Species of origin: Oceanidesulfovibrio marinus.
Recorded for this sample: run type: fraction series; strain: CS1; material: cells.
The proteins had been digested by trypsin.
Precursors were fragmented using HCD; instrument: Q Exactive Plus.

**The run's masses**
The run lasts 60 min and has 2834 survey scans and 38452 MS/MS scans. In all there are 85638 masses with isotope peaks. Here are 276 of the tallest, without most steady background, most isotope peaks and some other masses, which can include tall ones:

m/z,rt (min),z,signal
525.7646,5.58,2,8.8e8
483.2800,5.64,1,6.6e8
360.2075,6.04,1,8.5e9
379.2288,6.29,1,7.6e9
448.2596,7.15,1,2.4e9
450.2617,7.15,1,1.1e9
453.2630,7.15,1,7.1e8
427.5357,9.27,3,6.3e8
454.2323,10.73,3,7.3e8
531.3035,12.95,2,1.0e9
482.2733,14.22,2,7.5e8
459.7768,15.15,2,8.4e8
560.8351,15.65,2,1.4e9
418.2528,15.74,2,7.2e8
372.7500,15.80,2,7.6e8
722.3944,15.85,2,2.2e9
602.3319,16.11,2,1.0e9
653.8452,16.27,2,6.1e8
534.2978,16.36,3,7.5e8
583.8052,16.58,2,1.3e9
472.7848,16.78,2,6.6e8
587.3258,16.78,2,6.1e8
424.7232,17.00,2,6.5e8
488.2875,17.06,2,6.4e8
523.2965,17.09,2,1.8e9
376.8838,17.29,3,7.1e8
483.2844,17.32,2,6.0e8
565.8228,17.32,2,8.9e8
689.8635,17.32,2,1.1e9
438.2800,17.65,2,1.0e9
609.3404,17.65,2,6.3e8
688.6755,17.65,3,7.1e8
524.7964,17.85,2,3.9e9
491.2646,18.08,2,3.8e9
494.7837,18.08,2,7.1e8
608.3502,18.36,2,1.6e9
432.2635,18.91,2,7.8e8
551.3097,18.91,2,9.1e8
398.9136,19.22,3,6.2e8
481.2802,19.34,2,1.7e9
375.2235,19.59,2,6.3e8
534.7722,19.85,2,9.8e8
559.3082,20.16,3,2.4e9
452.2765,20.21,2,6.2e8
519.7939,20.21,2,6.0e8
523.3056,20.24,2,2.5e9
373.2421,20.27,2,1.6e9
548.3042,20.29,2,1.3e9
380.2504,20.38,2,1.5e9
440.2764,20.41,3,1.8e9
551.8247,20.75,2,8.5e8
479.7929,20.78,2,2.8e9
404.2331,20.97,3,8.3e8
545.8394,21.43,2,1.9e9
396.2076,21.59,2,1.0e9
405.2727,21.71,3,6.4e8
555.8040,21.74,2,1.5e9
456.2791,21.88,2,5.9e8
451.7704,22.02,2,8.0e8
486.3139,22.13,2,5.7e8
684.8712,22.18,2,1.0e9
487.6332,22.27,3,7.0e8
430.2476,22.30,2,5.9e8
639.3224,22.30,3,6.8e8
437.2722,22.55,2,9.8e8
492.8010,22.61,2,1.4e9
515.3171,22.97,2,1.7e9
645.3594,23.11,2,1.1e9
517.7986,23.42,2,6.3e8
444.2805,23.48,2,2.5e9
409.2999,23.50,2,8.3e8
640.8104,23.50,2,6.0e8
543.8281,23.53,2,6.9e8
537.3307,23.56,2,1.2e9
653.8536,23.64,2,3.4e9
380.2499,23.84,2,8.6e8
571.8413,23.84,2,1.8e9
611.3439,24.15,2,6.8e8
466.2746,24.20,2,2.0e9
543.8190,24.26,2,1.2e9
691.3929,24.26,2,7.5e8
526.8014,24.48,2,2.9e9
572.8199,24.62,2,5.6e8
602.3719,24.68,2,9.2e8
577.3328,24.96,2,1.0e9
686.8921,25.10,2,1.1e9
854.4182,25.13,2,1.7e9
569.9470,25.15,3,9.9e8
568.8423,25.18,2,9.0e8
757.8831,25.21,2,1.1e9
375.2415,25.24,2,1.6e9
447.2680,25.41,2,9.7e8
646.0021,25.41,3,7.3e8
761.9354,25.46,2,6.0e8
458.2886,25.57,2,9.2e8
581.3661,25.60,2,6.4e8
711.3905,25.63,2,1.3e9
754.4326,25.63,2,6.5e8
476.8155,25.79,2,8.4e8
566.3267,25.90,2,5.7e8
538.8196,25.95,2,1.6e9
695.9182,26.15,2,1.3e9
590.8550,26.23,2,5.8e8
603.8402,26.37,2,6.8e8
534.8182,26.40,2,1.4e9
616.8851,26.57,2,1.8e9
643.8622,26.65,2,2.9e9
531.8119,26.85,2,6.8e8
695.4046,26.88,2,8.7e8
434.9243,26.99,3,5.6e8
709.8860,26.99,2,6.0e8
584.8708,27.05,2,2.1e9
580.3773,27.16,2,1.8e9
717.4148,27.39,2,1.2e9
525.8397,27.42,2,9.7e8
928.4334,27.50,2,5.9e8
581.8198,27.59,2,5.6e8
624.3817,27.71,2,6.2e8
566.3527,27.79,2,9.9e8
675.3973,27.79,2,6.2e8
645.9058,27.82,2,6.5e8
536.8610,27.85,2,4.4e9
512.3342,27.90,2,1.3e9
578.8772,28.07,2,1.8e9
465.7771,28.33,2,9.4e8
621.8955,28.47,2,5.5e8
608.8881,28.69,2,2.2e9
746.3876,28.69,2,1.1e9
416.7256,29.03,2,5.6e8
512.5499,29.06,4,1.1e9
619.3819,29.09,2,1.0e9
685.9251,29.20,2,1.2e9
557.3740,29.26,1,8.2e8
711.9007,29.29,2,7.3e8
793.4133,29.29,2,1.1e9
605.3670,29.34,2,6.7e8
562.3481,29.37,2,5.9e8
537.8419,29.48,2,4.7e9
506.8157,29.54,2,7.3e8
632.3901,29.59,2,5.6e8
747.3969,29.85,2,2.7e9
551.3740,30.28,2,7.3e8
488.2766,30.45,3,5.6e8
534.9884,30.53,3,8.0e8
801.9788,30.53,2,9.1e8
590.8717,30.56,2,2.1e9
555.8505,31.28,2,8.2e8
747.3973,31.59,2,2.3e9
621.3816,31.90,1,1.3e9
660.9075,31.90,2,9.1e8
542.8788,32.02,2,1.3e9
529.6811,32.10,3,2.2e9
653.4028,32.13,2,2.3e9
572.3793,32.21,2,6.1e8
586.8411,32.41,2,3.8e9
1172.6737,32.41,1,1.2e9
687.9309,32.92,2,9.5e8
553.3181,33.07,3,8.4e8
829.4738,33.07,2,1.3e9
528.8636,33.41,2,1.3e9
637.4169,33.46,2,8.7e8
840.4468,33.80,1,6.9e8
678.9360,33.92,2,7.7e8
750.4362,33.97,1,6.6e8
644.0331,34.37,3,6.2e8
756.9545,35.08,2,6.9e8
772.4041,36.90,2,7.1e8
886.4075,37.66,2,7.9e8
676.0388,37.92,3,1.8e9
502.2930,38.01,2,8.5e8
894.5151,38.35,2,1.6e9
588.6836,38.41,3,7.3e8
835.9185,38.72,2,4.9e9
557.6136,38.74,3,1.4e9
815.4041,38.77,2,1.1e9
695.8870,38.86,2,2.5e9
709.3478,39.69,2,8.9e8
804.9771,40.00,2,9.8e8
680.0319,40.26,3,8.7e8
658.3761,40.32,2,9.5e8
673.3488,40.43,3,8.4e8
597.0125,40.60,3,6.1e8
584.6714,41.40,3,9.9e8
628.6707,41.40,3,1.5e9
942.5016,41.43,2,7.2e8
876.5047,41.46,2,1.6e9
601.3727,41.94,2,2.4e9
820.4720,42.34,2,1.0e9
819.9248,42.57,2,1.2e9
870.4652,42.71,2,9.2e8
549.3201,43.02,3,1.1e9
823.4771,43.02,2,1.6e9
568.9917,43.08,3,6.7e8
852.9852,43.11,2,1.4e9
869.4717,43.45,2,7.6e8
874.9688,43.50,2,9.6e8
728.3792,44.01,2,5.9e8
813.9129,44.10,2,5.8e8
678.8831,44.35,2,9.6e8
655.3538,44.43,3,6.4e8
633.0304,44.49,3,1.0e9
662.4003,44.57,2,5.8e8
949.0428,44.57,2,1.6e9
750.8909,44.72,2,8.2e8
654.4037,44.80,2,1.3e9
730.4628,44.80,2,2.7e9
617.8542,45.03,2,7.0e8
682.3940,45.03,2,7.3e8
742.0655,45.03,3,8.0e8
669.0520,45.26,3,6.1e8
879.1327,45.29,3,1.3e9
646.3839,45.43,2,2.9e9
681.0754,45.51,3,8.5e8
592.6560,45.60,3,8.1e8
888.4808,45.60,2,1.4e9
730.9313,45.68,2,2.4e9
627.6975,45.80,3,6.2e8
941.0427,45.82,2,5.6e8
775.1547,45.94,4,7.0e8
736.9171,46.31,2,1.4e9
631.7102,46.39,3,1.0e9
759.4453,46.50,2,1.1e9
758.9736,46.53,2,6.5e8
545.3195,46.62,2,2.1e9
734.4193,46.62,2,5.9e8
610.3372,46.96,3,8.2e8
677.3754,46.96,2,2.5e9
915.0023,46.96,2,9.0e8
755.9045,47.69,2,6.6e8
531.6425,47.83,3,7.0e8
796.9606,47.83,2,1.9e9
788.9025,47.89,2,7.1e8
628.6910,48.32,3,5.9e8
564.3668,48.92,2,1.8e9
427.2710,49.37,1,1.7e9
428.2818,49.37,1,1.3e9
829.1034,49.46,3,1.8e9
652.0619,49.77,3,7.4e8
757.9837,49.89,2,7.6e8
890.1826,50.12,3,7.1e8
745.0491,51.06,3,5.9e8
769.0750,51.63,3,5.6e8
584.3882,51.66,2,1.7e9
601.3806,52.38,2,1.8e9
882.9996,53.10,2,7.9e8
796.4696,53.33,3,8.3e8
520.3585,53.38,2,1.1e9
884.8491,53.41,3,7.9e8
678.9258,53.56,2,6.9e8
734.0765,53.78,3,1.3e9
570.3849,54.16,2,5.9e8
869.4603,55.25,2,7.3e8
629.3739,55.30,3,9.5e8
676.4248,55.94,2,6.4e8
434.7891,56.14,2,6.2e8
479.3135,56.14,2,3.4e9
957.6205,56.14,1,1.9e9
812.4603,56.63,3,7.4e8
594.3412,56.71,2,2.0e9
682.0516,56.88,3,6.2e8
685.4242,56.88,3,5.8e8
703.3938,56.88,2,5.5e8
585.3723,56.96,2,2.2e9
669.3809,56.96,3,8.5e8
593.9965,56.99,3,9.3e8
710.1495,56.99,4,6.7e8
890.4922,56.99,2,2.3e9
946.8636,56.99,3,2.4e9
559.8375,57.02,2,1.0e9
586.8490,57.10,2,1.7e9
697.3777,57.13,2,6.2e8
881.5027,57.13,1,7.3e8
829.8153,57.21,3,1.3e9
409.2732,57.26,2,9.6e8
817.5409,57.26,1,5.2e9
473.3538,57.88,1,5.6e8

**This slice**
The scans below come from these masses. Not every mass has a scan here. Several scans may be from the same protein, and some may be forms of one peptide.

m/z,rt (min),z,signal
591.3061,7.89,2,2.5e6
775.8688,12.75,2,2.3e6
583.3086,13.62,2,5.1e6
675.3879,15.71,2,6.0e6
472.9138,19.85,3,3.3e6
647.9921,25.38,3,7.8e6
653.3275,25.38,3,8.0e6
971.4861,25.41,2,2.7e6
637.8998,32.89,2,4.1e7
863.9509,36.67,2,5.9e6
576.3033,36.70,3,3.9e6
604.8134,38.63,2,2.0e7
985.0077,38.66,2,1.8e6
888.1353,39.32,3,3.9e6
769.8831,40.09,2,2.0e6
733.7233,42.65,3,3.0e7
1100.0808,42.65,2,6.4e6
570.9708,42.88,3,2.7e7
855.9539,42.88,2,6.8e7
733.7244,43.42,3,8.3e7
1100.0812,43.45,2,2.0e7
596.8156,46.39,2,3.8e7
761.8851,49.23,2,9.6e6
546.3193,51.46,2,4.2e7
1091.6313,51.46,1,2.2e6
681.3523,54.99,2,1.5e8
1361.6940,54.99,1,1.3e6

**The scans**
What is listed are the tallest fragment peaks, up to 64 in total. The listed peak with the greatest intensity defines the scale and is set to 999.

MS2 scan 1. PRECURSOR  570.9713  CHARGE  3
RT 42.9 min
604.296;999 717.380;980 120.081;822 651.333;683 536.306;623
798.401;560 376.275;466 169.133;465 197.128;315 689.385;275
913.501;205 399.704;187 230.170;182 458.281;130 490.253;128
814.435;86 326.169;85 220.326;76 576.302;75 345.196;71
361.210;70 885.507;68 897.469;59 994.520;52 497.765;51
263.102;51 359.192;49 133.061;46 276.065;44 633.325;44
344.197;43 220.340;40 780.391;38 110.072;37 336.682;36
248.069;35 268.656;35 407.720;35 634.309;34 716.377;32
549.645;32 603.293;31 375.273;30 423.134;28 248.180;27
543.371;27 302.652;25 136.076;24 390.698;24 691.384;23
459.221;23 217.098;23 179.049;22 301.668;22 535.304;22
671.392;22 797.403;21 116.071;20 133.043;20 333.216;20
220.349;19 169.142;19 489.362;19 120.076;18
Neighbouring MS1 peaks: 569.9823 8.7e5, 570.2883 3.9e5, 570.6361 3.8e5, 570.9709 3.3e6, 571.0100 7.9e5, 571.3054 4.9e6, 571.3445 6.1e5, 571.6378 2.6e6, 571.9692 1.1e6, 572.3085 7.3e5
Annotation:
Imm-F: 120.08
Imm-C(cam): 133.04
PV-CO internal: 169.13
PV internal: 197.13
intact tag: 230.17
N(deam)C(cam)-CO internal: 248.07
FN(deam) internal: 263.10
y2²⁺: 268.66
N(deam)C(cam) internal: 276.07
y3²⁺: 326.17
a1: 333.22
PVF internal: 344.20
b1: 361.21
y1: 376.28
y4²⁺: 399.70
FN(deam)C(cam) internal: 423.13
PVFN(deam) internal: 459.22
b2: 490.25
y6²⁺: 497.77
y2: 536.31
a3: 576.30
b3: 604.30
y3-H2O: 633.33
y3-NH3: 634.31
y3: 651.33
a4: 689.39
b4: 717.38
y4-H2O: 780.39
b5-NH3: 797.40
y4: 798.40
b5: 814.44
a6: 885.51
y5: 897.47
b6: 913.50
y6: 994.52
Assignment: (tmt)-MENIPVFN(deam)C(cam)K(tmt)
Conf.: near certain, 99%

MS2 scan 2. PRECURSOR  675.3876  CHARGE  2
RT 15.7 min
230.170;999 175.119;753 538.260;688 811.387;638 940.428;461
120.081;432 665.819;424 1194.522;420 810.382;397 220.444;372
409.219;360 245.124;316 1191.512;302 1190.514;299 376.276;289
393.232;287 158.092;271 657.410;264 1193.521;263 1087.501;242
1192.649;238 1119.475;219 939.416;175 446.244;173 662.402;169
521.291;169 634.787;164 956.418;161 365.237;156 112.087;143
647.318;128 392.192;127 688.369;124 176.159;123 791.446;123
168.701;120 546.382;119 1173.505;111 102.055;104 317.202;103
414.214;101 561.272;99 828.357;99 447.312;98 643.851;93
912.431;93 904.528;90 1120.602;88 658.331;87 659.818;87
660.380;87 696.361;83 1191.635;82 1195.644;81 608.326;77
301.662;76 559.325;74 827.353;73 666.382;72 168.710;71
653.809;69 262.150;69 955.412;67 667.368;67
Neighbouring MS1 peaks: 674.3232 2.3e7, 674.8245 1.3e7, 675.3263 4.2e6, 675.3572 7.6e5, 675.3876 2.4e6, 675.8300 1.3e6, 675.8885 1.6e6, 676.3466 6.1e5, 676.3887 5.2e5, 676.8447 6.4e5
Annotation:
Imm-E: 102.06
intact tag: 230.17
b1: 317.20
y1: 376.28
b2: 446.24
y2: 447.31
b3: 559.33
a4: 660.38
y4: 662.40
parent-H2O²⁺: 666.38
b4: 688.37
y5: 791.45
y6: 904.53
Assignment: (tmt)-SEIESQAK(tmt)
Conf.: very likely, 90%
Further peaks fit a co-eluting peptide: (tmt)-YQSSDEFSR (2+, m/z 674.32): y1 175.12, y2 262.15, y3 409.22, b2 521.29, y4 538.26, b3 608.33, b5 810.38, y7 827.35, y8 955.41

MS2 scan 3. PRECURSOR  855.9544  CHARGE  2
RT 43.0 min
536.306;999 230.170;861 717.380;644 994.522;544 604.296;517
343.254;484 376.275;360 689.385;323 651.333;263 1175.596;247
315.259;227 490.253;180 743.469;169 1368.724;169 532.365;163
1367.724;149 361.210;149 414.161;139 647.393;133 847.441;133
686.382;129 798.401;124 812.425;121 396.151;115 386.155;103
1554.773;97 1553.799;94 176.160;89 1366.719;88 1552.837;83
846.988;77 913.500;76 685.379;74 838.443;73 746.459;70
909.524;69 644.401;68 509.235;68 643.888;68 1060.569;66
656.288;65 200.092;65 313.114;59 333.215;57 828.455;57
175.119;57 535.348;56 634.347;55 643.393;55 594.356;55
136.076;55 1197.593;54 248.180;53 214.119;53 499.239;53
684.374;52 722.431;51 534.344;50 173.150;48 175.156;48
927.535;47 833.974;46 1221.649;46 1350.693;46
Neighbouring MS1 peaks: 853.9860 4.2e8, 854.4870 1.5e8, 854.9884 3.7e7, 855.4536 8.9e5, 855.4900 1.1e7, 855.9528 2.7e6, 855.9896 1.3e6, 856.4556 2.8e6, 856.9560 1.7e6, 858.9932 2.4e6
The same neutral mass as scan 1, at another charge and at about the same time. Shared peaks include that scan's b3, b4, b6, y1, y2, y3, y4 and y6.
Annotation:
intact tag: 230.17
a1: 333.22
b1: 361.21
y1: 376.28
b2: 490.25
y2: 536.31
b3: 604.30
y3: 651.33
a4: 689.39
b4: 717.38
y4: 798.40
parent-NH3²⁺: 847.44
b6: 913.50
y6: 994.52
b7: 1060.57
b8: 1175.60
y8: 1221.65
y9: 1350.69
Assignment: (tmt)-MENIPVFN(deam)C(cam)K(tmt)
Conf.: near certain, 99%

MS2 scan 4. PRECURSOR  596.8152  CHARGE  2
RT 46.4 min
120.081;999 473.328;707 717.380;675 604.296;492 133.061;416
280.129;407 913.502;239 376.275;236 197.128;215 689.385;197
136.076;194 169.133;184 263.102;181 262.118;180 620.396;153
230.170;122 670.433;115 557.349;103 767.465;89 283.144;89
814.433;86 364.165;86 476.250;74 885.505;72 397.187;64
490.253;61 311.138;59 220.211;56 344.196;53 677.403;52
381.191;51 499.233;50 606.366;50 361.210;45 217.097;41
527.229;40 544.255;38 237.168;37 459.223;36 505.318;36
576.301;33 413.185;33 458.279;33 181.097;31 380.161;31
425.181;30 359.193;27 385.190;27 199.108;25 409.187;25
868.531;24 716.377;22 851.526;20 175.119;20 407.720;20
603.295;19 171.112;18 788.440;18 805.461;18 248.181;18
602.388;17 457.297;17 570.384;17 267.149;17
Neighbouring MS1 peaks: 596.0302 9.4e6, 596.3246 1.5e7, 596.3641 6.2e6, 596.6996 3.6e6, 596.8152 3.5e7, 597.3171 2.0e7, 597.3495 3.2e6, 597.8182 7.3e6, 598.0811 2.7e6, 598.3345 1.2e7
Compared with scan 1, this peptide measures about 518.28 Da lighter. Recurring here: that scan's b1, b2, b3, b4, b5 and b6. Shifted by that mass: that scan's y3 to 133.06 (y1 here), y4 to 280.13 (y2 here), y6 to 476.25 (y4 here).
Annotation:
Imm-F: 120.08
y1: 133.06
PV-CO internal: 169.13
PV internal: 197.13
intact tag: 230.17
y2-H2O: 262.12
y2-NH3: 263.10
y2: 280.13
PVF internal: 344.20
b1: 361.21
y4-NH3: 459.22
y4: 476.25
b2: 490.25
a3: 576.30
b3: 604.30
a4: 689.39
b4: 717.38
b5: 814.43
a6: 885.51
b6: 913.50
Assignment: (tmt)-MENIPVFN
Conf.: near certain, 99%

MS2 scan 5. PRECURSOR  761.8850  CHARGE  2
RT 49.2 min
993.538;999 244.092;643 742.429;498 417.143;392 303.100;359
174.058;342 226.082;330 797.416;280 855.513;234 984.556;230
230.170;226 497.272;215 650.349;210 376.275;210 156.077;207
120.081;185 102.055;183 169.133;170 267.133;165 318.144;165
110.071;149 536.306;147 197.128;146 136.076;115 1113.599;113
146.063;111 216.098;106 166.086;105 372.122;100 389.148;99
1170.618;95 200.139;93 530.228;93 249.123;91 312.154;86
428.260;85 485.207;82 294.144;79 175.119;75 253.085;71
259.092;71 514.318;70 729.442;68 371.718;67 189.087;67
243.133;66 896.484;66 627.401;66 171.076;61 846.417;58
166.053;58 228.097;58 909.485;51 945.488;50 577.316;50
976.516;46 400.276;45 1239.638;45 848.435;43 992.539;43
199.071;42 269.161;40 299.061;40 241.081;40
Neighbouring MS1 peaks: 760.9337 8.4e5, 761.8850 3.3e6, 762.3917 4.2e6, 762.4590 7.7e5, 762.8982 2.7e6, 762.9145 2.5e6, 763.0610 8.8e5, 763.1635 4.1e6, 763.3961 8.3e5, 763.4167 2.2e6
Annotation:
Imm-E: 102.06
Imm-F: 120.08
a1: 146.06
b1: 174.06
intact tag: 230.17
b2: 303.10
y1: 376.28
a3: 389.15
b3: 417.14
y6²⁺: 497.27
b4: 530.23
y2: 536.31
y3: 650.35
y4: 797.42
y5: 896.48
y6-NH3: 976.52
y6: 993.54
Assignment: (ac)-MENIPVFNC(cam)K(tmt)
Conf.: near certain, 99%

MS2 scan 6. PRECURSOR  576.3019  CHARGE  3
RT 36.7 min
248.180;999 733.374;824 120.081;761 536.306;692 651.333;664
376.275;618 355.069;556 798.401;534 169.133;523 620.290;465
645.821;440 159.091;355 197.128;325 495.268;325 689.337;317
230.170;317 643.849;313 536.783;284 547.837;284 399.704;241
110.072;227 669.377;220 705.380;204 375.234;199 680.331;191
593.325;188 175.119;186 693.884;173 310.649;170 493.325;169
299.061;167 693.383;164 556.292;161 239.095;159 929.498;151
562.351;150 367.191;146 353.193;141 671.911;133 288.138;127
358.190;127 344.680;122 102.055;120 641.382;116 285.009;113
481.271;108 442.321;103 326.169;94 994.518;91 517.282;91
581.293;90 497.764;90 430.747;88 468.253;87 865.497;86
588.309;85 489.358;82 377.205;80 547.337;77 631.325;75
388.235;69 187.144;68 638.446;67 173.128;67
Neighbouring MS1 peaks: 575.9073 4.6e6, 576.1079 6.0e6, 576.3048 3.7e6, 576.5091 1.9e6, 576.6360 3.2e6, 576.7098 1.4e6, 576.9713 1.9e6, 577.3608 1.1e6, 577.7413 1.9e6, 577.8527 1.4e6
Compared with scan 3, this peptide measures about 15.99 Da heavier. Shared peaks include that scan's y1, y2, y3, y4 and y6. Shifted by that mass: that scan's b1 to 377.21, b3 to 620.29, b4 to 733.37, b6 to 929.50.
Annotation:
Imm-E: 102.06
Imm-F: 120.08
intact tag: 230.17
y3²⁺: 326.17
y1: 376.28
b1: 377.21
y4²⁺: 399.70
y6²⁺: 497.76
y2: 536.31
b3-CH4SO: 556.29
b3: 620.29
y3: 651.33
b4-CH4SO: 669.38
a4: 705.38
b4: 733.37
y4: 798.40
b6-CH4SO: 865.50
b6: 929.50
y6: 994.52
Assignment: (tmt)-M(ox)ENIPVFN(deam)C(cam)K(tmt)
Conf.: near certain, 99%

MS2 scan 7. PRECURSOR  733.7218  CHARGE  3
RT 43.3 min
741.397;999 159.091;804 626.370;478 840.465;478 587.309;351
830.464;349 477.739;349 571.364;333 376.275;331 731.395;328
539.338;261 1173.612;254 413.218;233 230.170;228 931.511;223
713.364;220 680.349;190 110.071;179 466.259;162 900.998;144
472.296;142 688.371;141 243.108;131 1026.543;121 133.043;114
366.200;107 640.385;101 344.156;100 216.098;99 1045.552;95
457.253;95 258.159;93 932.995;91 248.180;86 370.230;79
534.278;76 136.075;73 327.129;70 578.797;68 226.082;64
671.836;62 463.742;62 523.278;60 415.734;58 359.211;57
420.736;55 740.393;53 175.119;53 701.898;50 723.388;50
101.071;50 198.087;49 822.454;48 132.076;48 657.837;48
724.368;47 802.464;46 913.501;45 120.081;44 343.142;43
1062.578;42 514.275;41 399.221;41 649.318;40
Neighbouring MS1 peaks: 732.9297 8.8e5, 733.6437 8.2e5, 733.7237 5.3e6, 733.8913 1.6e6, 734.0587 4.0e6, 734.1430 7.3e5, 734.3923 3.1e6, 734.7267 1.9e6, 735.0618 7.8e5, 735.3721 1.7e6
Annotation:
Imm-Q: 101.07
Imm-C(cam): 133.04
Imm-Y: 136.08
Imm-W: 159.09
TN-H2O internal: 198.09
TN internal: 216.10
intact tag: 230.17
NQ internal: 243.11
TNQ internal: 344.16
b1: 359.21
y1: 376.28
y5²⁺: 420.74
b2: 472.30
y2: 539.34
b3: 571.36
y3: 626.37
y4-H2O: 723.39
y4-NH3: 724.37
b4: 731.40
y4: 741.40
a5: 802.46
y5-H2O: 822.45
b5: 830.46
y5: 840.47
b6-H2O: 913.50
b6: 931.51
y6: 1026.54
b7: 1045.55
b8: 1173.61
Assignment: (tmt)-EIVC(cam)VTNQWVN(deam)SYK(tmt)
Conf.: near certain, 99%

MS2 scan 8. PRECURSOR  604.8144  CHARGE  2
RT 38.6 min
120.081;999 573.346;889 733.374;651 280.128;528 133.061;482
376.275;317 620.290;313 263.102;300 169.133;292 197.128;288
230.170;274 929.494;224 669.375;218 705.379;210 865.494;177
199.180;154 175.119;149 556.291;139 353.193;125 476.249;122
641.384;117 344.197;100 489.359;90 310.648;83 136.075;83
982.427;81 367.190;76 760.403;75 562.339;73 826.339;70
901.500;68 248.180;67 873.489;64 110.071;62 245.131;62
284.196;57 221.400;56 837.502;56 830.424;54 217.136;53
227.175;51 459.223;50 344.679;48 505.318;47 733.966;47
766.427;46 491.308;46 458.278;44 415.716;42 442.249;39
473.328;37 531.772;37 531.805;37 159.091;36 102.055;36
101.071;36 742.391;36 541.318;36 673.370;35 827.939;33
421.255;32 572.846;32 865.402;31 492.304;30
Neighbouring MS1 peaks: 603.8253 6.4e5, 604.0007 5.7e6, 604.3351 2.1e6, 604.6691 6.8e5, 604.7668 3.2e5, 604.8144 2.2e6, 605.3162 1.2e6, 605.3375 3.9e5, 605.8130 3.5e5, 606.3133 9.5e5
Relative to scan 4, the neutral mass is about 16.00 Da heavier. Recurring here: scan 4's y1, y2 and y4. Moved by the same mass: scan 4's b3 to 620.29, b4 to 733.37, b5 to 830.42, b6 to 929.49.
Annotation:
Imm-E: 102.06
Imm-F: 120.08
y1: 133.06
PV-CO internal: 169.13
PV internal: 197.13
intact tag: 230.17
y2-NH3: 263.10
y2: 280.13
PVF internal: 344.20
b2-CH4SO: 442.25
y4-NH3: 459.22
y4: 476.25
b3-CH4SO: 556.29
b3: 620.29
b4-CH4SO: 669.38
a4: 705.38
b4: 733.37
b5-CH4SO: 766.43
b5: 830.42
b6-CH4SO: 865.49
a6: 901.50
b6: 929.49
Assignment: (tmt)-M(ox)ENIPVFN
Conf.: near certain, 99%

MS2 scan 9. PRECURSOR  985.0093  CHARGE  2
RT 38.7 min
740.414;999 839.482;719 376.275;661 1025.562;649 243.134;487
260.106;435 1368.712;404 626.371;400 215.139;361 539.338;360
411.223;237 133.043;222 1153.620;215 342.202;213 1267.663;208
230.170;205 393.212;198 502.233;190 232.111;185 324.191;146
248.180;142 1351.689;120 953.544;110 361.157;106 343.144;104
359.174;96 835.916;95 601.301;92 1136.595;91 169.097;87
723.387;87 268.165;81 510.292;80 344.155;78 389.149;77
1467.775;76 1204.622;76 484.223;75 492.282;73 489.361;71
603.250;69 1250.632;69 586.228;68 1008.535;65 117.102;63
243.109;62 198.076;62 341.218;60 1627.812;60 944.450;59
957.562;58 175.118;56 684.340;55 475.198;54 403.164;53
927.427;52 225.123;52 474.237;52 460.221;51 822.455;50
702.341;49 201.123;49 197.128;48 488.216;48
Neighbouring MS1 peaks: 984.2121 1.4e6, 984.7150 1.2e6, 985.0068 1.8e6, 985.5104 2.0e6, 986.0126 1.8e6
Compared with scan 7, the neutral mass is about 230.14 Da lighter. The peaks in common include scan 7's y1, y2 and y3.
Annotation:
Imm-C(cam): 133.04
VT internal: 201.12
a2: 215.14
b2-H2O: 225.12
intact tag: 230.17
VC(cam)-CO internal: 232.11
NQ internal: 243.11
b2: 243.13
VC(cam) internal: 260.11
b3-H2O: 324.19
b3: 342.20
C(cam)VT-H2O internal: 343.14
TNQ internal: 344.16
VC(cam)V internal: 359.17
C(cam)VT internal: 361.16
y1: 376.28
VC(cam)VT internal: 460.22
a4: 474.24
C(cam)VTN internal: 475.20
b4-H2O: 484.22
b4: 502.23
y2: 539.34
b5: 601.30
y3: 626.37
b6-H2O: 684.34
y4-NH3: 723.39
y4: 740.41
y5-NH3: 822.46
y5: 839.48
b8-NH3: 927.43
b8: 944.45
y6-NH3: 1008.54
y6: 1025.56
y7-NH3: 1136.60
y7: 1153.62
y8-NH3: 1250.63
y8: 1267.66
y9-NH3: 1351.69
y9: 1368.71
y10: 1467.78
y11: 1627.81
Assignment: EIVC(cam)VTNQWVNSYK(tmt)
Conf.: near certain, 99%

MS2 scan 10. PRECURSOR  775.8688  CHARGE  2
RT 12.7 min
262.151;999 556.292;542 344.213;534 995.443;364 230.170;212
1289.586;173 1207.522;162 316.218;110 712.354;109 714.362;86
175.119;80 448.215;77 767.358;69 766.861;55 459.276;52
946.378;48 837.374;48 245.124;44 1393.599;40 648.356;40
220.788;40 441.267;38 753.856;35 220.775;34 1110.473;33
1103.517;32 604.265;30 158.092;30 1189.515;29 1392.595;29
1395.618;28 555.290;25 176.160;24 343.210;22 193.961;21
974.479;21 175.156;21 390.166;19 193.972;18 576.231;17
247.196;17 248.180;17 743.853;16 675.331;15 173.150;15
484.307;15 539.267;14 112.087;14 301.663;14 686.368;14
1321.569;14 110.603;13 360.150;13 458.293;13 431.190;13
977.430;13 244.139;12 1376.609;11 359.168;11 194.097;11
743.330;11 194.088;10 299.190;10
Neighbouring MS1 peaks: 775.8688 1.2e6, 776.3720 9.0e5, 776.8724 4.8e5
Annotation:
Imm-R-NH3: 112.09
y1-NH3: 158.09
y1: 175.12
intact tag: 230.17
y2-H2O: 244.14
y2-NH3: 245.12
y2: 262.15
a1: 316.22
b1: 344.21
y3-H2O: 359.17
y3-NH3: 360.15
PYE internal: 390.17
y4-NH3: 431.19
b2: 441.27
y4: 448.22
b3-NH3: 539.27
b3: 556.29
PYEAD internal: 576.23
y11²⁺: 604.27
a5: 686.37
b5: 714.36
parent-H2O²⁺: 766.86
parent-NH3²⁺: 767.36
y7: 837.37
b7: 974.48
y9-H2O: 977.43
y9: 995.44
b8: 1103.52
y10: 1110.47
y11-H2O: 1189.52
y11: 1207.52
b10: 1289.59
b11: 1376.61
Assignment: (tmt)-NPDGTPYEADSR
Conf.: near certain, 99%

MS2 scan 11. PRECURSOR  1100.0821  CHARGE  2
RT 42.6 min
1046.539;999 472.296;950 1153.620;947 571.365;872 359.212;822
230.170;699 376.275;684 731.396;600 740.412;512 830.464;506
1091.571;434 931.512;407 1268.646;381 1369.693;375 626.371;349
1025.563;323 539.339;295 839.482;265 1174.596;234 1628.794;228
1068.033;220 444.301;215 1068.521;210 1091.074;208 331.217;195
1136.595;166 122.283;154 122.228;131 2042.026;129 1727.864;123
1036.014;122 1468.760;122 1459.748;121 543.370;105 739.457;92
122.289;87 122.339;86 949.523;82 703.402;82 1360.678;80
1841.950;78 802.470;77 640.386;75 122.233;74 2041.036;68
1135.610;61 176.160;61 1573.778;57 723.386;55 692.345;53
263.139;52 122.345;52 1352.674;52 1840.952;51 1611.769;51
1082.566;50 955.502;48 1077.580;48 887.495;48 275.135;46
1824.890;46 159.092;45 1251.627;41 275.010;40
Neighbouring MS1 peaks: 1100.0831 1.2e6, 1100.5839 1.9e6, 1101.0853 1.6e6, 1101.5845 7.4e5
Same neutral mass as scan 7, at another charge. A modification may sit on another residue here, which would move the fragments between the two sites. The peaks in common include that scan's b2, b3, b4, b5, b6, y1, y2 and y3.
Annotation:
Imm-W: 159.09
intact tag: 230.17
a1: 331.22
b1: 359.21
y1: 376.28
a2: 444.30
b2: 472.30
y2: 539.34
a3: 543.37
b3: 571.37
y3: 626.37
a4: 703.40
y4-NH3: 723.39
b4: 731.40
y4: 740.41
a5: 802.47
b5: 830.46
y5: 839.48
b6: 931.51
y6: 1025.56
b7: 1046.54
parent-H2O²⁺: 1091.07
parent-NH3²⁺: 1091.57
y7-H2O: 1135.61
y7-NH3: 1136.60
y7: 1153.62
b8: 1174.60
y8-NH3: 1251.63
y8: 1268.65
y9-NH3: 1352.67
b9: 1360.68
y9: 1369.69
b10: 1459.75
y10: 1468.76
b11: 1573.78
y11-NH3: 1611.77
y11: 1628.79
y12: 1727.86
y13: 1840.95
y13+i: 1841.95
Assignment: (tmt)-EIVC(cam)VTN(deam)QWVNSYK(tmt)
Conf.: near certain, 99%

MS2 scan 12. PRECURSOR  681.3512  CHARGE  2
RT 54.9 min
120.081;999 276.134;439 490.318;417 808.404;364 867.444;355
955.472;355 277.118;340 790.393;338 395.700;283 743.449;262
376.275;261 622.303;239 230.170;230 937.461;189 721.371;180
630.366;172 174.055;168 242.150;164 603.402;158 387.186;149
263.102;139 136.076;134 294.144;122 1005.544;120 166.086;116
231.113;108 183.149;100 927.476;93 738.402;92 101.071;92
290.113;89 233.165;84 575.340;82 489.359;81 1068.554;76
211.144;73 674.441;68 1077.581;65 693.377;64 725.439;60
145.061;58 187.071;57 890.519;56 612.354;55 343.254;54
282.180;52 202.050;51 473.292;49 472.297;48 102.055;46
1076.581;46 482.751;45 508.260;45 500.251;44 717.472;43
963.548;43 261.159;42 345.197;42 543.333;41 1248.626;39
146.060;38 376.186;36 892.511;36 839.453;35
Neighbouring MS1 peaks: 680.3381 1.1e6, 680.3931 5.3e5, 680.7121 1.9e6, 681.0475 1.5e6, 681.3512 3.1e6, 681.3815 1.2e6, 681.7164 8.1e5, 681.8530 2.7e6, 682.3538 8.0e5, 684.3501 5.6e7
Annotation:
Imm-Q: 101.07
Imm-F: 120.08
Imm-Y: 136.08
y1: 166.09
intact tag: 230.17
y2-H2O: 276.13
y2-NH3: 277.12
y2: 294.14
b1: 345.20
b2: 508.26
b3: 622.30
a4: 693.38
b4: 721.37
b5-H2O: 790.39
b5: 808.40
a6: 927.48
b6-H2O: 937.46
b6: 955.47
b7: 1068.55
Assignment: (tmt)-DYNVSFIQF
Conf.: near certain, 99%

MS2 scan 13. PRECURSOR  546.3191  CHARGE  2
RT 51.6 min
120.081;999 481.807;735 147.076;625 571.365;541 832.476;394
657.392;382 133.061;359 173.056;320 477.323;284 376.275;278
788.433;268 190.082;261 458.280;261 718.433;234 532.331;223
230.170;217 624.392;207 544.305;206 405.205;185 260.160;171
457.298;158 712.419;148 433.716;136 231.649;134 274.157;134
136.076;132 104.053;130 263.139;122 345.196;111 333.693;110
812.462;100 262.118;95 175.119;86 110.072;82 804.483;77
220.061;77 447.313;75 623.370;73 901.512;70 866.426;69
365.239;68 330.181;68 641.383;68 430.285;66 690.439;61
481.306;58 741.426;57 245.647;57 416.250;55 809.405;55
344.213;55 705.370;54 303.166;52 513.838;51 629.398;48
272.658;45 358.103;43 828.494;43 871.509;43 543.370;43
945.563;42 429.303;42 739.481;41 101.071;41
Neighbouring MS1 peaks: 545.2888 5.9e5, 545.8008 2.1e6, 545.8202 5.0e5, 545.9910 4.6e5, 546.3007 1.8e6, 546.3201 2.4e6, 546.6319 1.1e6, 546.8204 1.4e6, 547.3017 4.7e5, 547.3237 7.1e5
Annotation:
Imm-Q: 101.07
Imm-F: 120.08
y1: 147.08
intact tag: 230.17
y2: 260.16
b1: 345.20
a2: 430.29
b2: 458.28
a3: 543.37
b3: 571.37
a4: 690.44
b4: 718.43
a5: 804.48
b5: 832.48
b6: 945.56
Assignment: (tmt)-DIIFNLQ
Conf.: very likely, 95%

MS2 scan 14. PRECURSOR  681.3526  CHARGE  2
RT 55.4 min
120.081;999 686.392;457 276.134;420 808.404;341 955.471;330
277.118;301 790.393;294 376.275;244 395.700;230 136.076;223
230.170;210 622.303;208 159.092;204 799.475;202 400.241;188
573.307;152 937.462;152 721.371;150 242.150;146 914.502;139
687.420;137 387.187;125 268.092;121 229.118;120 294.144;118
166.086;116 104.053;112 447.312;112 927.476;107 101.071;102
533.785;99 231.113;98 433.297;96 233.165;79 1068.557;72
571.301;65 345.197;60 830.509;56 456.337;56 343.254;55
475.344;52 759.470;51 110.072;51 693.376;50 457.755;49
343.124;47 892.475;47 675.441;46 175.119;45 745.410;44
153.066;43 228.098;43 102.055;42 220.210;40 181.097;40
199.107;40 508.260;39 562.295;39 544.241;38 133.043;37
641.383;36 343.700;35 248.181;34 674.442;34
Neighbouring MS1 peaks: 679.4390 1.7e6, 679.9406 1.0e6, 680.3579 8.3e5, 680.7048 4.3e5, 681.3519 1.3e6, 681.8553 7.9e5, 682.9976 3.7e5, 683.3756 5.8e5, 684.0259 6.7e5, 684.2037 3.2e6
The same precursor as scan 12. The peaks in common include that scan's b2, b3, b4, b5, b6, b7, y1 and y2.
Annotation:
Imm-Q: 101.07
Imm-F: 120.08
Imm-Y: 136.08
y1: 166.09
intact tag: 230.17
y2-H2O: 276.13
y2-NH3: 277.12
y2: 294.14
b1: 345.20
b2: 508.26
b3: 622.30
a4: 693.38
b4: 721.37
b5-H2O: 790.39
b5: 808.40
a6: 927.48
b6-H2O: 937.46
b6: 955.47
b7: 1068.56
Assignment: (tmt)-DYNVSFIQF
Conf.: near certain, 99%

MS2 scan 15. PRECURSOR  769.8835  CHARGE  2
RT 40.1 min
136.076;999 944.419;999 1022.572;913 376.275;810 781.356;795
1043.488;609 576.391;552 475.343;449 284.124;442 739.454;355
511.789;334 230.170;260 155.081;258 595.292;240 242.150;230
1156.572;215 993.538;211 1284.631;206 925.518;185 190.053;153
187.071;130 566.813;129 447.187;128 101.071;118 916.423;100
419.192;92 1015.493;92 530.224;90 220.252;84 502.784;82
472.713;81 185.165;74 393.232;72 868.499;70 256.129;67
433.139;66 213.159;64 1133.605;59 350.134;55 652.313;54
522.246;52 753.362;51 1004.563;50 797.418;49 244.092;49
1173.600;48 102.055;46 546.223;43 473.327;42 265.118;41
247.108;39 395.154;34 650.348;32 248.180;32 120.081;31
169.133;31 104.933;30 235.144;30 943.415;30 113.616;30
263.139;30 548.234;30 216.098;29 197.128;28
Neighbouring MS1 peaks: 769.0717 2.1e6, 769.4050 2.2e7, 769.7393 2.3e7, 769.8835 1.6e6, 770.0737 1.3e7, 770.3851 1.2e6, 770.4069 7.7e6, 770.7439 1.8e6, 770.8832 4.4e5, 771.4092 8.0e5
Against scan 5, this peptide measures about 16.00 Da heavier. Recurring here: scan 5's y1, y3, y4 and y6. Shifted by that mass: that scan's b1 to 190.05, b3 to 433.14, b4 to 546.22.
Annotation:
Imm-E: 102.06
Imm-F: 120.08
b1: 190.05
intact tag: 230.17
y1: 376.28
b3: 433.14
b4: 546.22
y3: 650.35
y4: 797.42
y6: 993.54
Assignment: (ac)-M(ox)ENIPVFNC(cam)K(tmt)
Conf.: very likely, 90%
Further peaks fit a co-eluting peptide: (tmt)-YSDGEYVLQPGEYTVK(tmt) (3+, m/z 769.41): y2 475.34, y3 576.39, b3 595.29, b4 652.31, y4 739.45, b5 781.36, y5 868.50, y6 925.52, b6 944.42, y7 1022.57, b7 1043.49, b8 1156.57, b9 1284.63

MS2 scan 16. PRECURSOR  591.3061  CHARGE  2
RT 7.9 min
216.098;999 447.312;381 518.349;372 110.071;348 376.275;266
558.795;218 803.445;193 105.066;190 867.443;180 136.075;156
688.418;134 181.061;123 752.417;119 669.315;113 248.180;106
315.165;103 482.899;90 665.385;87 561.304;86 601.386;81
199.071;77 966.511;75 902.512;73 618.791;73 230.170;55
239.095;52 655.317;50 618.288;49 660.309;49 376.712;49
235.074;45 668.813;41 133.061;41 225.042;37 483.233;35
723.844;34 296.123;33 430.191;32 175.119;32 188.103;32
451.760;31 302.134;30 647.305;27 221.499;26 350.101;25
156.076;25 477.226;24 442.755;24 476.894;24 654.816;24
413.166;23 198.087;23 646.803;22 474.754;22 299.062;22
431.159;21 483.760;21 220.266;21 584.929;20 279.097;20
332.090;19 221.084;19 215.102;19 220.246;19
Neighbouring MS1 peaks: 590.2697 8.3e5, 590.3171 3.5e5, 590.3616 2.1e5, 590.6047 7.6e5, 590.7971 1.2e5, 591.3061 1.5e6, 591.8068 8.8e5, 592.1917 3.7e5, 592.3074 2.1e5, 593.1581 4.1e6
Annotation:
a2: 188.10
b2-H2O: 198.09
b2-NH3: 199.07
VD internal: 215.10
b2: 216.10
intact tag: 230.17
SM(ox) internal: 235.07
VDS internal: 302.13
b3: 315.17
DSM(ox)-H2O internal: 332.09
DSM(ox) internal: 350.10
y1: 376.28
y5²⁺: 376.71
b4-NH3: 413.17
b4: 430.19
y2: 447.31
y7-CH4SO²⁺: 451.76
y7-H2O²⁺: 474.75
y7²⁺: 483.76
y3: 518.35
y4-CH4SO: 601.39
y4: 665.39
y5-CH4SO: 688.42
y5: 752.42
y6-CH4SO: 803.45
y6: 867.44
y7-CH4SO: 902.51
y7: 966.51
Assignment: SQVDSM(ox)AAK(tmt)
Conf.: near certain, 99%

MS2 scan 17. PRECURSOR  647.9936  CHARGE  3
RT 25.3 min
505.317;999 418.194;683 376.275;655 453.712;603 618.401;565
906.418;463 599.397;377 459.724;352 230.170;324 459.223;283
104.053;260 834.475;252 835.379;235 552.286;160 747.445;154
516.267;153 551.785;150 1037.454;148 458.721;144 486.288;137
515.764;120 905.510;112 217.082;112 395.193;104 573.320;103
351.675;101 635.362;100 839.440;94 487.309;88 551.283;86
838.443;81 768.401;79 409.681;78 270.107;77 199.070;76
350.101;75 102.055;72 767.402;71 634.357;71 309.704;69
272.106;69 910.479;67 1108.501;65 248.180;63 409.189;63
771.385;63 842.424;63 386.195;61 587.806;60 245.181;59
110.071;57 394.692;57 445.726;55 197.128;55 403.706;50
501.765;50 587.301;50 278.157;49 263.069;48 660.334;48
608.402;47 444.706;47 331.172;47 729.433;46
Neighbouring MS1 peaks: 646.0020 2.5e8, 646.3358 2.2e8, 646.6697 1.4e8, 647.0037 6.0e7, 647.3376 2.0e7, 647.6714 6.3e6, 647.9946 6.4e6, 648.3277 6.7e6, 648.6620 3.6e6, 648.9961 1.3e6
Annotation:
Imm-E: 102.06
Imm-M: 104.05
SE-H2O internal: 199.07
SE internal: 217.08
intact tag: 230.17
M(ox)D internal: 263.07
y3²⁺: 309.70
SM(ox)D internal: 350.10
y1: 376.28
b2: 486.29
y2-H2O: 487.31
y2: 505.32
b3: 573.32
y3: 618.40
y4-H2O: 729.43
y4: 747.45
b5-CH4SO: 771.39
y5: 834.48
b5: 835.38
b6-CH4SO: 842.42
y6: 905.51
b6: 906.42
b7: 1037.45
b8: 1108.50
Assignment: (tmt)-QQSM(ox)DAMASEIEK(tmt)
Conf.: near certain, 99%

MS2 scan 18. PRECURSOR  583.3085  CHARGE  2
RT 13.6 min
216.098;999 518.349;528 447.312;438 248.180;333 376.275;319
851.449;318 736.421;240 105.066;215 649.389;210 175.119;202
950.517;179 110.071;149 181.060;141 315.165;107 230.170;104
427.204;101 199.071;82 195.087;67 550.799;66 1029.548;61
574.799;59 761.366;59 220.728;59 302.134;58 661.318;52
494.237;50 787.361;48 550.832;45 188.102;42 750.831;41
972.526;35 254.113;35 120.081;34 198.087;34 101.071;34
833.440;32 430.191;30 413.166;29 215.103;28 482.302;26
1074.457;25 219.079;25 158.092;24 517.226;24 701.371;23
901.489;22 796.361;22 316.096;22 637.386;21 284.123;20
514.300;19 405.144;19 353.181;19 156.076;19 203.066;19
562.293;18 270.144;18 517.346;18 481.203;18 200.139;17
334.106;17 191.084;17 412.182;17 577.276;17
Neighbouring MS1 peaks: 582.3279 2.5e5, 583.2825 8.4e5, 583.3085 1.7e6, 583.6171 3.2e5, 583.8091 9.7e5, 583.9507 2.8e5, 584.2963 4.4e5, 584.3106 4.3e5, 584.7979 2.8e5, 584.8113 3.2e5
Relative to scan 16, this peptide measures about 16.00 Da lighter. Recurring here: that scan's b2, b3, b4, y1, y2 and y3. Shifted by that mass: scan 16's y4 to 649.39, y5 to 736.42, y6 to 851.45, y7 to 950.52.
Annotation:
Imm-Q: 101.07
a2: 188.10
SM-CO internal: 191.08
b2-H2O: 198.09
b2-NH3: 199.07
DS internal: 203.07
VD internal: 215.10
b2: 216.10
SM internal: 219.08
intact tag: 230.17
VDS-H2O internal: 284.12
VDS internal: 302.13
b3: 315.17
DSM-H2O internal: 316.10
DSM internal: 334.11
y1: 376.28
DSMA internal: 405.14
b4-H2O: 412.18
b4-NH3: 413.17
b4: 430.19
y2: 447.31
b5: 517.23
y3: 518.35
parent-NH3²⁺: 574.80
y4: 649.39
y5: 736.42
y6-H2O: 833.44
y6: 851.45
y7: 950.52
Assignment: SQVDSMAAK(tmt)
Conf.: near certain, 99%

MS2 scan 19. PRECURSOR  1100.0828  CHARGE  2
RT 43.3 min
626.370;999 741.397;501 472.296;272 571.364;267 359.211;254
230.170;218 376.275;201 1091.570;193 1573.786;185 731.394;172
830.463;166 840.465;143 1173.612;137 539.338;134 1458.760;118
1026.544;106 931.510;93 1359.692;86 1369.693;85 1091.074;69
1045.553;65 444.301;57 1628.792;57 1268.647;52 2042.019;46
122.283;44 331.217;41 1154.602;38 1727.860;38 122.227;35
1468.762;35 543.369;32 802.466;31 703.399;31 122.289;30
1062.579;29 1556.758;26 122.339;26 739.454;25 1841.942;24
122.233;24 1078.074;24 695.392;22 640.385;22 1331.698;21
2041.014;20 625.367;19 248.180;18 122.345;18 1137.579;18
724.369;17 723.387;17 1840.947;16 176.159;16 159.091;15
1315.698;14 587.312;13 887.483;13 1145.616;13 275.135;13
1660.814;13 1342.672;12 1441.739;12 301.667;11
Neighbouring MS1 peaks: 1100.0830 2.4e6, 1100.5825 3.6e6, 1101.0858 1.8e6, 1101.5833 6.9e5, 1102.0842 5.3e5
Same precursor as scan 11. A modification may sit on another residue here, which would move the fragments between the two sites. Recurring here: scan 11's y2, y3, y8, y9, y10, y11, y12 and y13.
Annotation:
Imm-W: 159.09
intact tag: 230.17
a1: 331.22
b1: 359.21
y1: 376.28
a2: 444.30
b2: 472.30
y2: 539.34
a3: 543.37
b3: 571.36
y3: 626.37
a4: 703.40
y4-H2O: 723.39
y4-NH3: 724.37
b4: 731.39
y4: 741.40
a5: 802.47
b5: 830.46
y5: 840.47
b6: 931.51
y6: 1026.54
b7: 1045.55
parent-H2O²⁺: 1091.07
parent-NH3²⁺: 1091.57
y7-NH3: 1137.58
a8: 1145.62
y7: 1154.60
b8: 1173.61
y8: 1268.65
a9: 1331.70
b9-NH3: 1342.67
b9: 1359.69
y9: 1369.69
b10-NH3: 1441.74
b10: 1458.76
y10: 1468.76
b11-NH3: 1556.76
b11: 1573.79
y11: 1628.79
b12: 1660.81
y12: 1727.86
y13: 1840.95
y13+i: 1841.94
Assignment: (tmt)-EIVC(cam)VTNQWVN(deam)SYK(tmt)
Conf.: near certain, 99%

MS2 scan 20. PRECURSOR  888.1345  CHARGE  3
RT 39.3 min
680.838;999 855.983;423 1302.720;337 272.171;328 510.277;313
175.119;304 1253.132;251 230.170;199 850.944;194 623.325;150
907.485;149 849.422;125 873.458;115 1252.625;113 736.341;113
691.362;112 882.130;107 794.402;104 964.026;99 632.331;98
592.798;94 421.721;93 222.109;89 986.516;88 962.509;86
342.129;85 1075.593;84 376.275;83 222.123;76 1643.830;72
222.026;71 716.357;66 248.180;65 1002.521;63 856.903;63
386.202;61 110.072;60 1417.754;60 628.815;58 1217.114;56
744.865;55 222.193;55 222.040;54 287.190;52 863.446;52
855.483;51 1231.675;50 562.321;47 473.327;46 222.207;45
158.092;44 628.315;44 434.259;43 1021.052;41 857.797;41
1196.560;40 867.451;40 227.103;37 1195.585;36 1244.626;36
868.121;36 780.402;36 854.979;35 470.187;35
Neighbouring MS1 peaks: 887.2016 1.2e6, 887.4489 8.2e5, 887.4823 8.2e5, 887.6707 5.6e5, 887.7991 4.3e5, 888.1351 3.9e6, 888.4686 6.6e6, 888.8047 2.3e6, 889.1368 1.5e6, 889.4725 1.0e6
Annotation:
y1-NH3: 158.09
y1: 175.12
PE internal: 227.10
intact tag: 230.17
b1: 287.19
PED internal: 342.13
b2: 434.26
PEDAG internal: 470.19
b7²⁺: 510.28
b3: 562.32
b9²⁺: 623.33
b10²⁺: 680.84
b4: 691.36
b11²⁺: 716.36
y6: 736.34
b12²⁺: 744.87
b13²⁺: 794.40
y7: 849.42
b14²⁺: 850.94
b6: 863.45
parent-H2O³⁺: 882.13
b15²⁺: 907.49
y8: 962.51
b16²⁺: 964.03
y18²⁺: 986.52
b7-NH3: 1002.52
b17²⁺: 1021.05
y9: 1075.59
y11: 1231.68
y12: 1302.72
y13: 1417.75
y15: 1643.83
Assignment: (tmt)-GFQETARPEDAGVIILNTC(cam)SVR
Conf.: near certain, 99%

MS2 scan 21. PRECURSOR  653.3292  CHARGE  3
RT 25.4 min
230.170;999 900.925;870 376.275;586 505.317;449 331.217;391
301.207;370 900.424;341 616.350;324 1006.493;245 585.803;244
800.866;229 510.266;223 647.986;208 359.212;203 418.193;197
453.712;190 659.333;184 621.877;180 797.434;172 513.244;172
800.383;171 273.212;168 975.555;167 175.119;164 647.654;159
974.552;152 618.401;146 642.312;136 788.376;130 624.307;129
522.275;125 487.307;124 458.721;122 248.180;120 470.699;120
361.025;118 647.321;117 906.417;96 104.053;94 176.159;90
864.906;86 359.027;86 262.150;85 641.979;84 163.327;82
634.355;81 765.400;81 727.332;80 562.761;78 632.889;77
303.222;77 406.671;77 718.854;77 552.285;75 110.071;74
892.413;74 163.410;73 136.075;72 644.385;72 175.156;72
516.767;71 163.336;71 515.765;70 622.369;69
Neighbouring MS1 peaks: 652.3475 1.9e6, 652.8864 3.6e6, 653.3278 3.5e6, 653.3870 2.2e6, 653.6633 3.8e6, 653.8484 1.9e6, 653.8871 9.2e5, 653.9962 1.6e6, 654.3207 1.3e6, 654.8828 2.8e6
Relative to scan 17, the neutral mass is about 16.01 Da heavier. Shared peaks include that scan's b6, y1, y2 and y3.
Annotation:
Imm-M: 104.05
intact tag: 230.17
y1: 376.28
y2-H2O: 487.31
y2: 505.32
y3: 618.40
parent-H2O³⁺: 647.32
parent-NH3³⁺: 647.65
parent-NH3³⁺+i: 647.99
y12²⁺: 800.87
b6: 906.42
Assignment: (tmt)-QQSM(ox)DAM(ox)ASEIEK(tmt)
Conf.: very likely, 90%

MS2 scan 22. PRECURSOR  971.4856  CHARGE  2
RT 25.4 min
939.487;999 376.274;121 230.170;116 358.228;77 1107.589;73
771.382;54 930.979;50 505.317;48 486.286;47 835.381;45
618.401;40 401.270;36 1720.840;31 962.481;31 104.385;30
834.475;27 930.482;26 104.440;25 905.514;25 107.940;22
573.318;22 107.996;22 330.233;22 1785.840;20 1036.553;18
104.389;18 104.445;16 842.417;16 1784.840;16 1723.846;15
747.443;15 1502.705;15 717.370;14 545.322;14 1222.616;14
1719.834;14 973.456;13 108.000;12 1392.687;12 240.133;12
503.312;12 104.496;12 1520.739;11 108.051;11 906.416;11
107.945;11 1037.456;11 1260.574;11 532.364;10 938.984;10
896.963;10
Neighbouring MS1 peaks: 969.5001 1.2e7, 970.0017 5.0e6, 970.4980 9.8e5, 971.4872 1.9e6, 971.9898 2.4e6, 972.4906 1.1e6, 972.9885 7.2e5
Same neutral mass as scan 17, in a different charge state and at about the same time. Shared peaks include scan 17's b6, b7, y1, y2, y3, y4, y5 and y6.
Annotation:
intact tag: 230.17
a1: 330.23
b1: 358.23
y1: 376.27
b2: 486.29
y2: 505.32
a3: 545.32
b3: 573.32
y3: 618.40
y4: 747.44
b5-CH4SO: 771.38
y5: 834.48
b5: 835.38
b6-CH4SO: 842.42
y6: 905.51
b6: 906.42
parent-CH4SO²⁺: 939.49
parent-H2O²⁺: 962.48
b7-CH4SO: 973.46
y7: 1036.55
b7: 1037.46
y8: 1107.59
y9: 1222.62
b10-CH4SO: 1260.57
y11-CH4SO: 1392.69
b12-CH4SO: 1502.71
y12-CH4SO: 1520.74
Assignment: (tmt)-QQSM(ox)DAMASEIEK(tmt)
Conf.: near certain, 99%

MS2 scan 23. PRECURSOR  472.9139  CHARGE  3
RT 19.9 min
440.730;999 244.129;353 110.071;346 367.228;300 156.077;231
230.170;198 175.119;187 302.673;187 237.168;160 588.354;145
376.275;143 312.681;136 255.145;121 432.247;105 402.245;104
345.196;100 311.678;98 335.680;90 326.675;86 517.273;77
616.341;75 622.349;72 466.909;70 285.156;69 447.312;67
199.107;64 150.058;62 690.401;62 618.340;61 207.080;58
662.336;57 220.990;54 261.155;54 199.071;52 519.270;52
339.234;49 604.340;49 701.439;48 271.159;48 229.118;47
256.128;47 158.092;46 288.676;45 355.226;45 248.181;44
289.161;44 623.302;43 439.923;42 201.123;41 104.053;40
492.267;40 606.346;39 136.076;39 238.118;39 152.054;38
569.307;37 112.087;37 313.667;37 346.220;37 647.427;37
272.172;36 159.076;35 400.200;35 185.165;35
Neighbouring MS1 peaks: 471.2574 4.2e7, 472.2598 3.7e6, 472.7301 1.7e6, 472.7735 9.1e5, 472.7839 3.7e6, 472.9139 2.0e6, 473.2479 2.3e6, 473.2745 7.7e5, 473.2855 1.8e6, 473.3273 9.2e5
Annotation:
Imm-M: 104.05
Imm-H: 110.07
Imm-R-NH3: 112.09
Imm-Y: 136.08
y1-NH3: 158.09
y1: 175.12
intact tag: 230.17
b1: 345.20
b5²⁺: 400.20
b6-H2O²⁺: 440.73
parent-H2O³⁺: 466.91
y4: 519.27
y5: 618.34
b4: 662.34
Assignment: (tmt)-DPYGHVVNMR
Conf.: near certain, 98%

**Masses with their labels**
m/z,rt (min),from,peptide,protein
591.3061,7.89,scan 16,SQVDSM(ox)AAK(tmt),atpF
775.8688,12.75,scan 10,(tmt)-NPDGTPYEADSR,Glutamine synthetase (A0A6P1ZJN8)
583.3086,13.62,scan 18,SQVDSMAAK(tmt),atpF
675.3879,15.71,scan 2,(tmt)-SEIESQAK(tmt),atpF
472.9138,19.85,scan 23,(tmt)-DPYGHVVNMR,miaB
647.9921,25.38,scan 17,(tmt)-QQSM(ox)DAMASEIEK(tmt),atpF
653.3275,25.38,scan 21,(tmt)-QQSM(ox)DAM(ox)ASEIEK(tmt),atpF
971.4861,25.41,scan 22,(tmt)-QQSM(ox)DAMASEIEK(tmt),atpF
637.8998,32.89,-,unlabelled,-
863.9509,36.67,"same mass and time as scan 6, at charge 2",(tmt)-M(ox)ENIPVFN(deam)C(cam)K(tmt),Glutamine synthetase (A0A6P1ZJN8)
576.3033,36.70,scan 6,(tmt)-M(ox)ENIPVFN(deam)C(cam)K(tmt),Glutamine synthetase (A0A6P1ZJN8)
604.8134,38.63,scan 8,(tmt)-M(ox)ENIPVFN,Glutamine synthetase (A0A6P1ZJN8)
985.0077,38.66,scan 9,EIVC(cam)VTNQWVNSYK(tmt),Glutamine synthetase (A0A6P1ZJN8)
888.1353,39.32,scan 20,(tmt)-GFQETARPEDAGVIILNTC(cam)SVR,miaB
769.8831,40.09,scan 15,(ac)-M(ox)ENIPVFNC(cam)K(tmt),Glutamine synthetase (A0A6P1ZJN8)
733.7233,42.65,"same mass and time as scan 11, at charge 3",(tmt)-EIVC(cam)VTN(deam)QWVNSYK(tmt),Glutamine synthetase (A0A6P1ZJN8)
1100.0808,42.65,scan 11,(tmt)-EIVC(cam)VTN(deam)QWVNSYK(tmt),Glutamine synthetase (A0A6P1ZJN8)
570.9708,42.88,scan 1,(tmt)-MENIPVFN(deam)C(cam)K(tmt),Glutamine synthetase (A0A6P1ZJN8)
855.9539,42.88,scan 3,(tmt)-MENIPVFN(deam)C(cam)K(tmt),Glutamine synthetase (A0A6P1ZJN8)
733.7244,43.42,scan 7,(tmt)-EIVC(cam)VTNQWVN(deam)SYK(tmt),Glutamine synthetase (A0A6P1ZJN8)
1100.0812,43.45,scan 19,(tmt)-EIVC(cam)VTNQWVN(deam)SYK(tmt),Glutamine synthetase (A0A6P1ZJN8)
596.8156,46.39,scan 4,(tmt)-MENIPVFN,Glutamine synthetase (A0A6P1ZJN8)
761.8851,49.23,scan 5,(ac)-MENIPVFNC(cam)K(tmt),Glutamine synthetase (A0A6P1ZJN8)
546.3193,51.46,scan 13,(tmt)-DIIFNLQ,Glutamine synthetase (A0A6P1ZJN8)
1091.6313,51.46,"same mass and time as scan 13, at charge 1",(tmt)-DIIFNLQ,Glutamine synthetase (A0A6P1ZJN8)
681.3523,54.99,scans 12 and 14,(tmt)-DYNVSFIQF,Glutamine synthetase (A0A6P1ZJN8)
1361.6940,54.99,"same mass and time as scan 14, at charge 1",(tmt)-DYNVSFIQF,Glutamine synthetase (A0A6P1ZJN8)

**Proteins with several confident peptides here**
- Scans 1, 3, 4, 5, 6, 7, 8, 9, 10, 11, 12, 13, 14, 15 and 19: 6 peptides of Glutamine synthetase (DQK91_03950, A0A6P1ZJN8). These scans cover residues 1-10, 21-29, 104-115, 172-178 and 285-298 of its 448 residues.
- Scans 2, 16, 17, 18, 21 and 22: 3 peptides of ATP synthase subunit b (atpF, A0A6P1ZK33). These scans cover residues 38-50, 108-115 and 123-131 of its 138 residues.
- Scans 20 and 23: 2 peptides of tRNA-2-methylthio-N(6)-dimethylallyladenosine synthase (miaB, A0A6P1ZK06). These scans cover residues 39-60 and 448-457 of its 494 residues.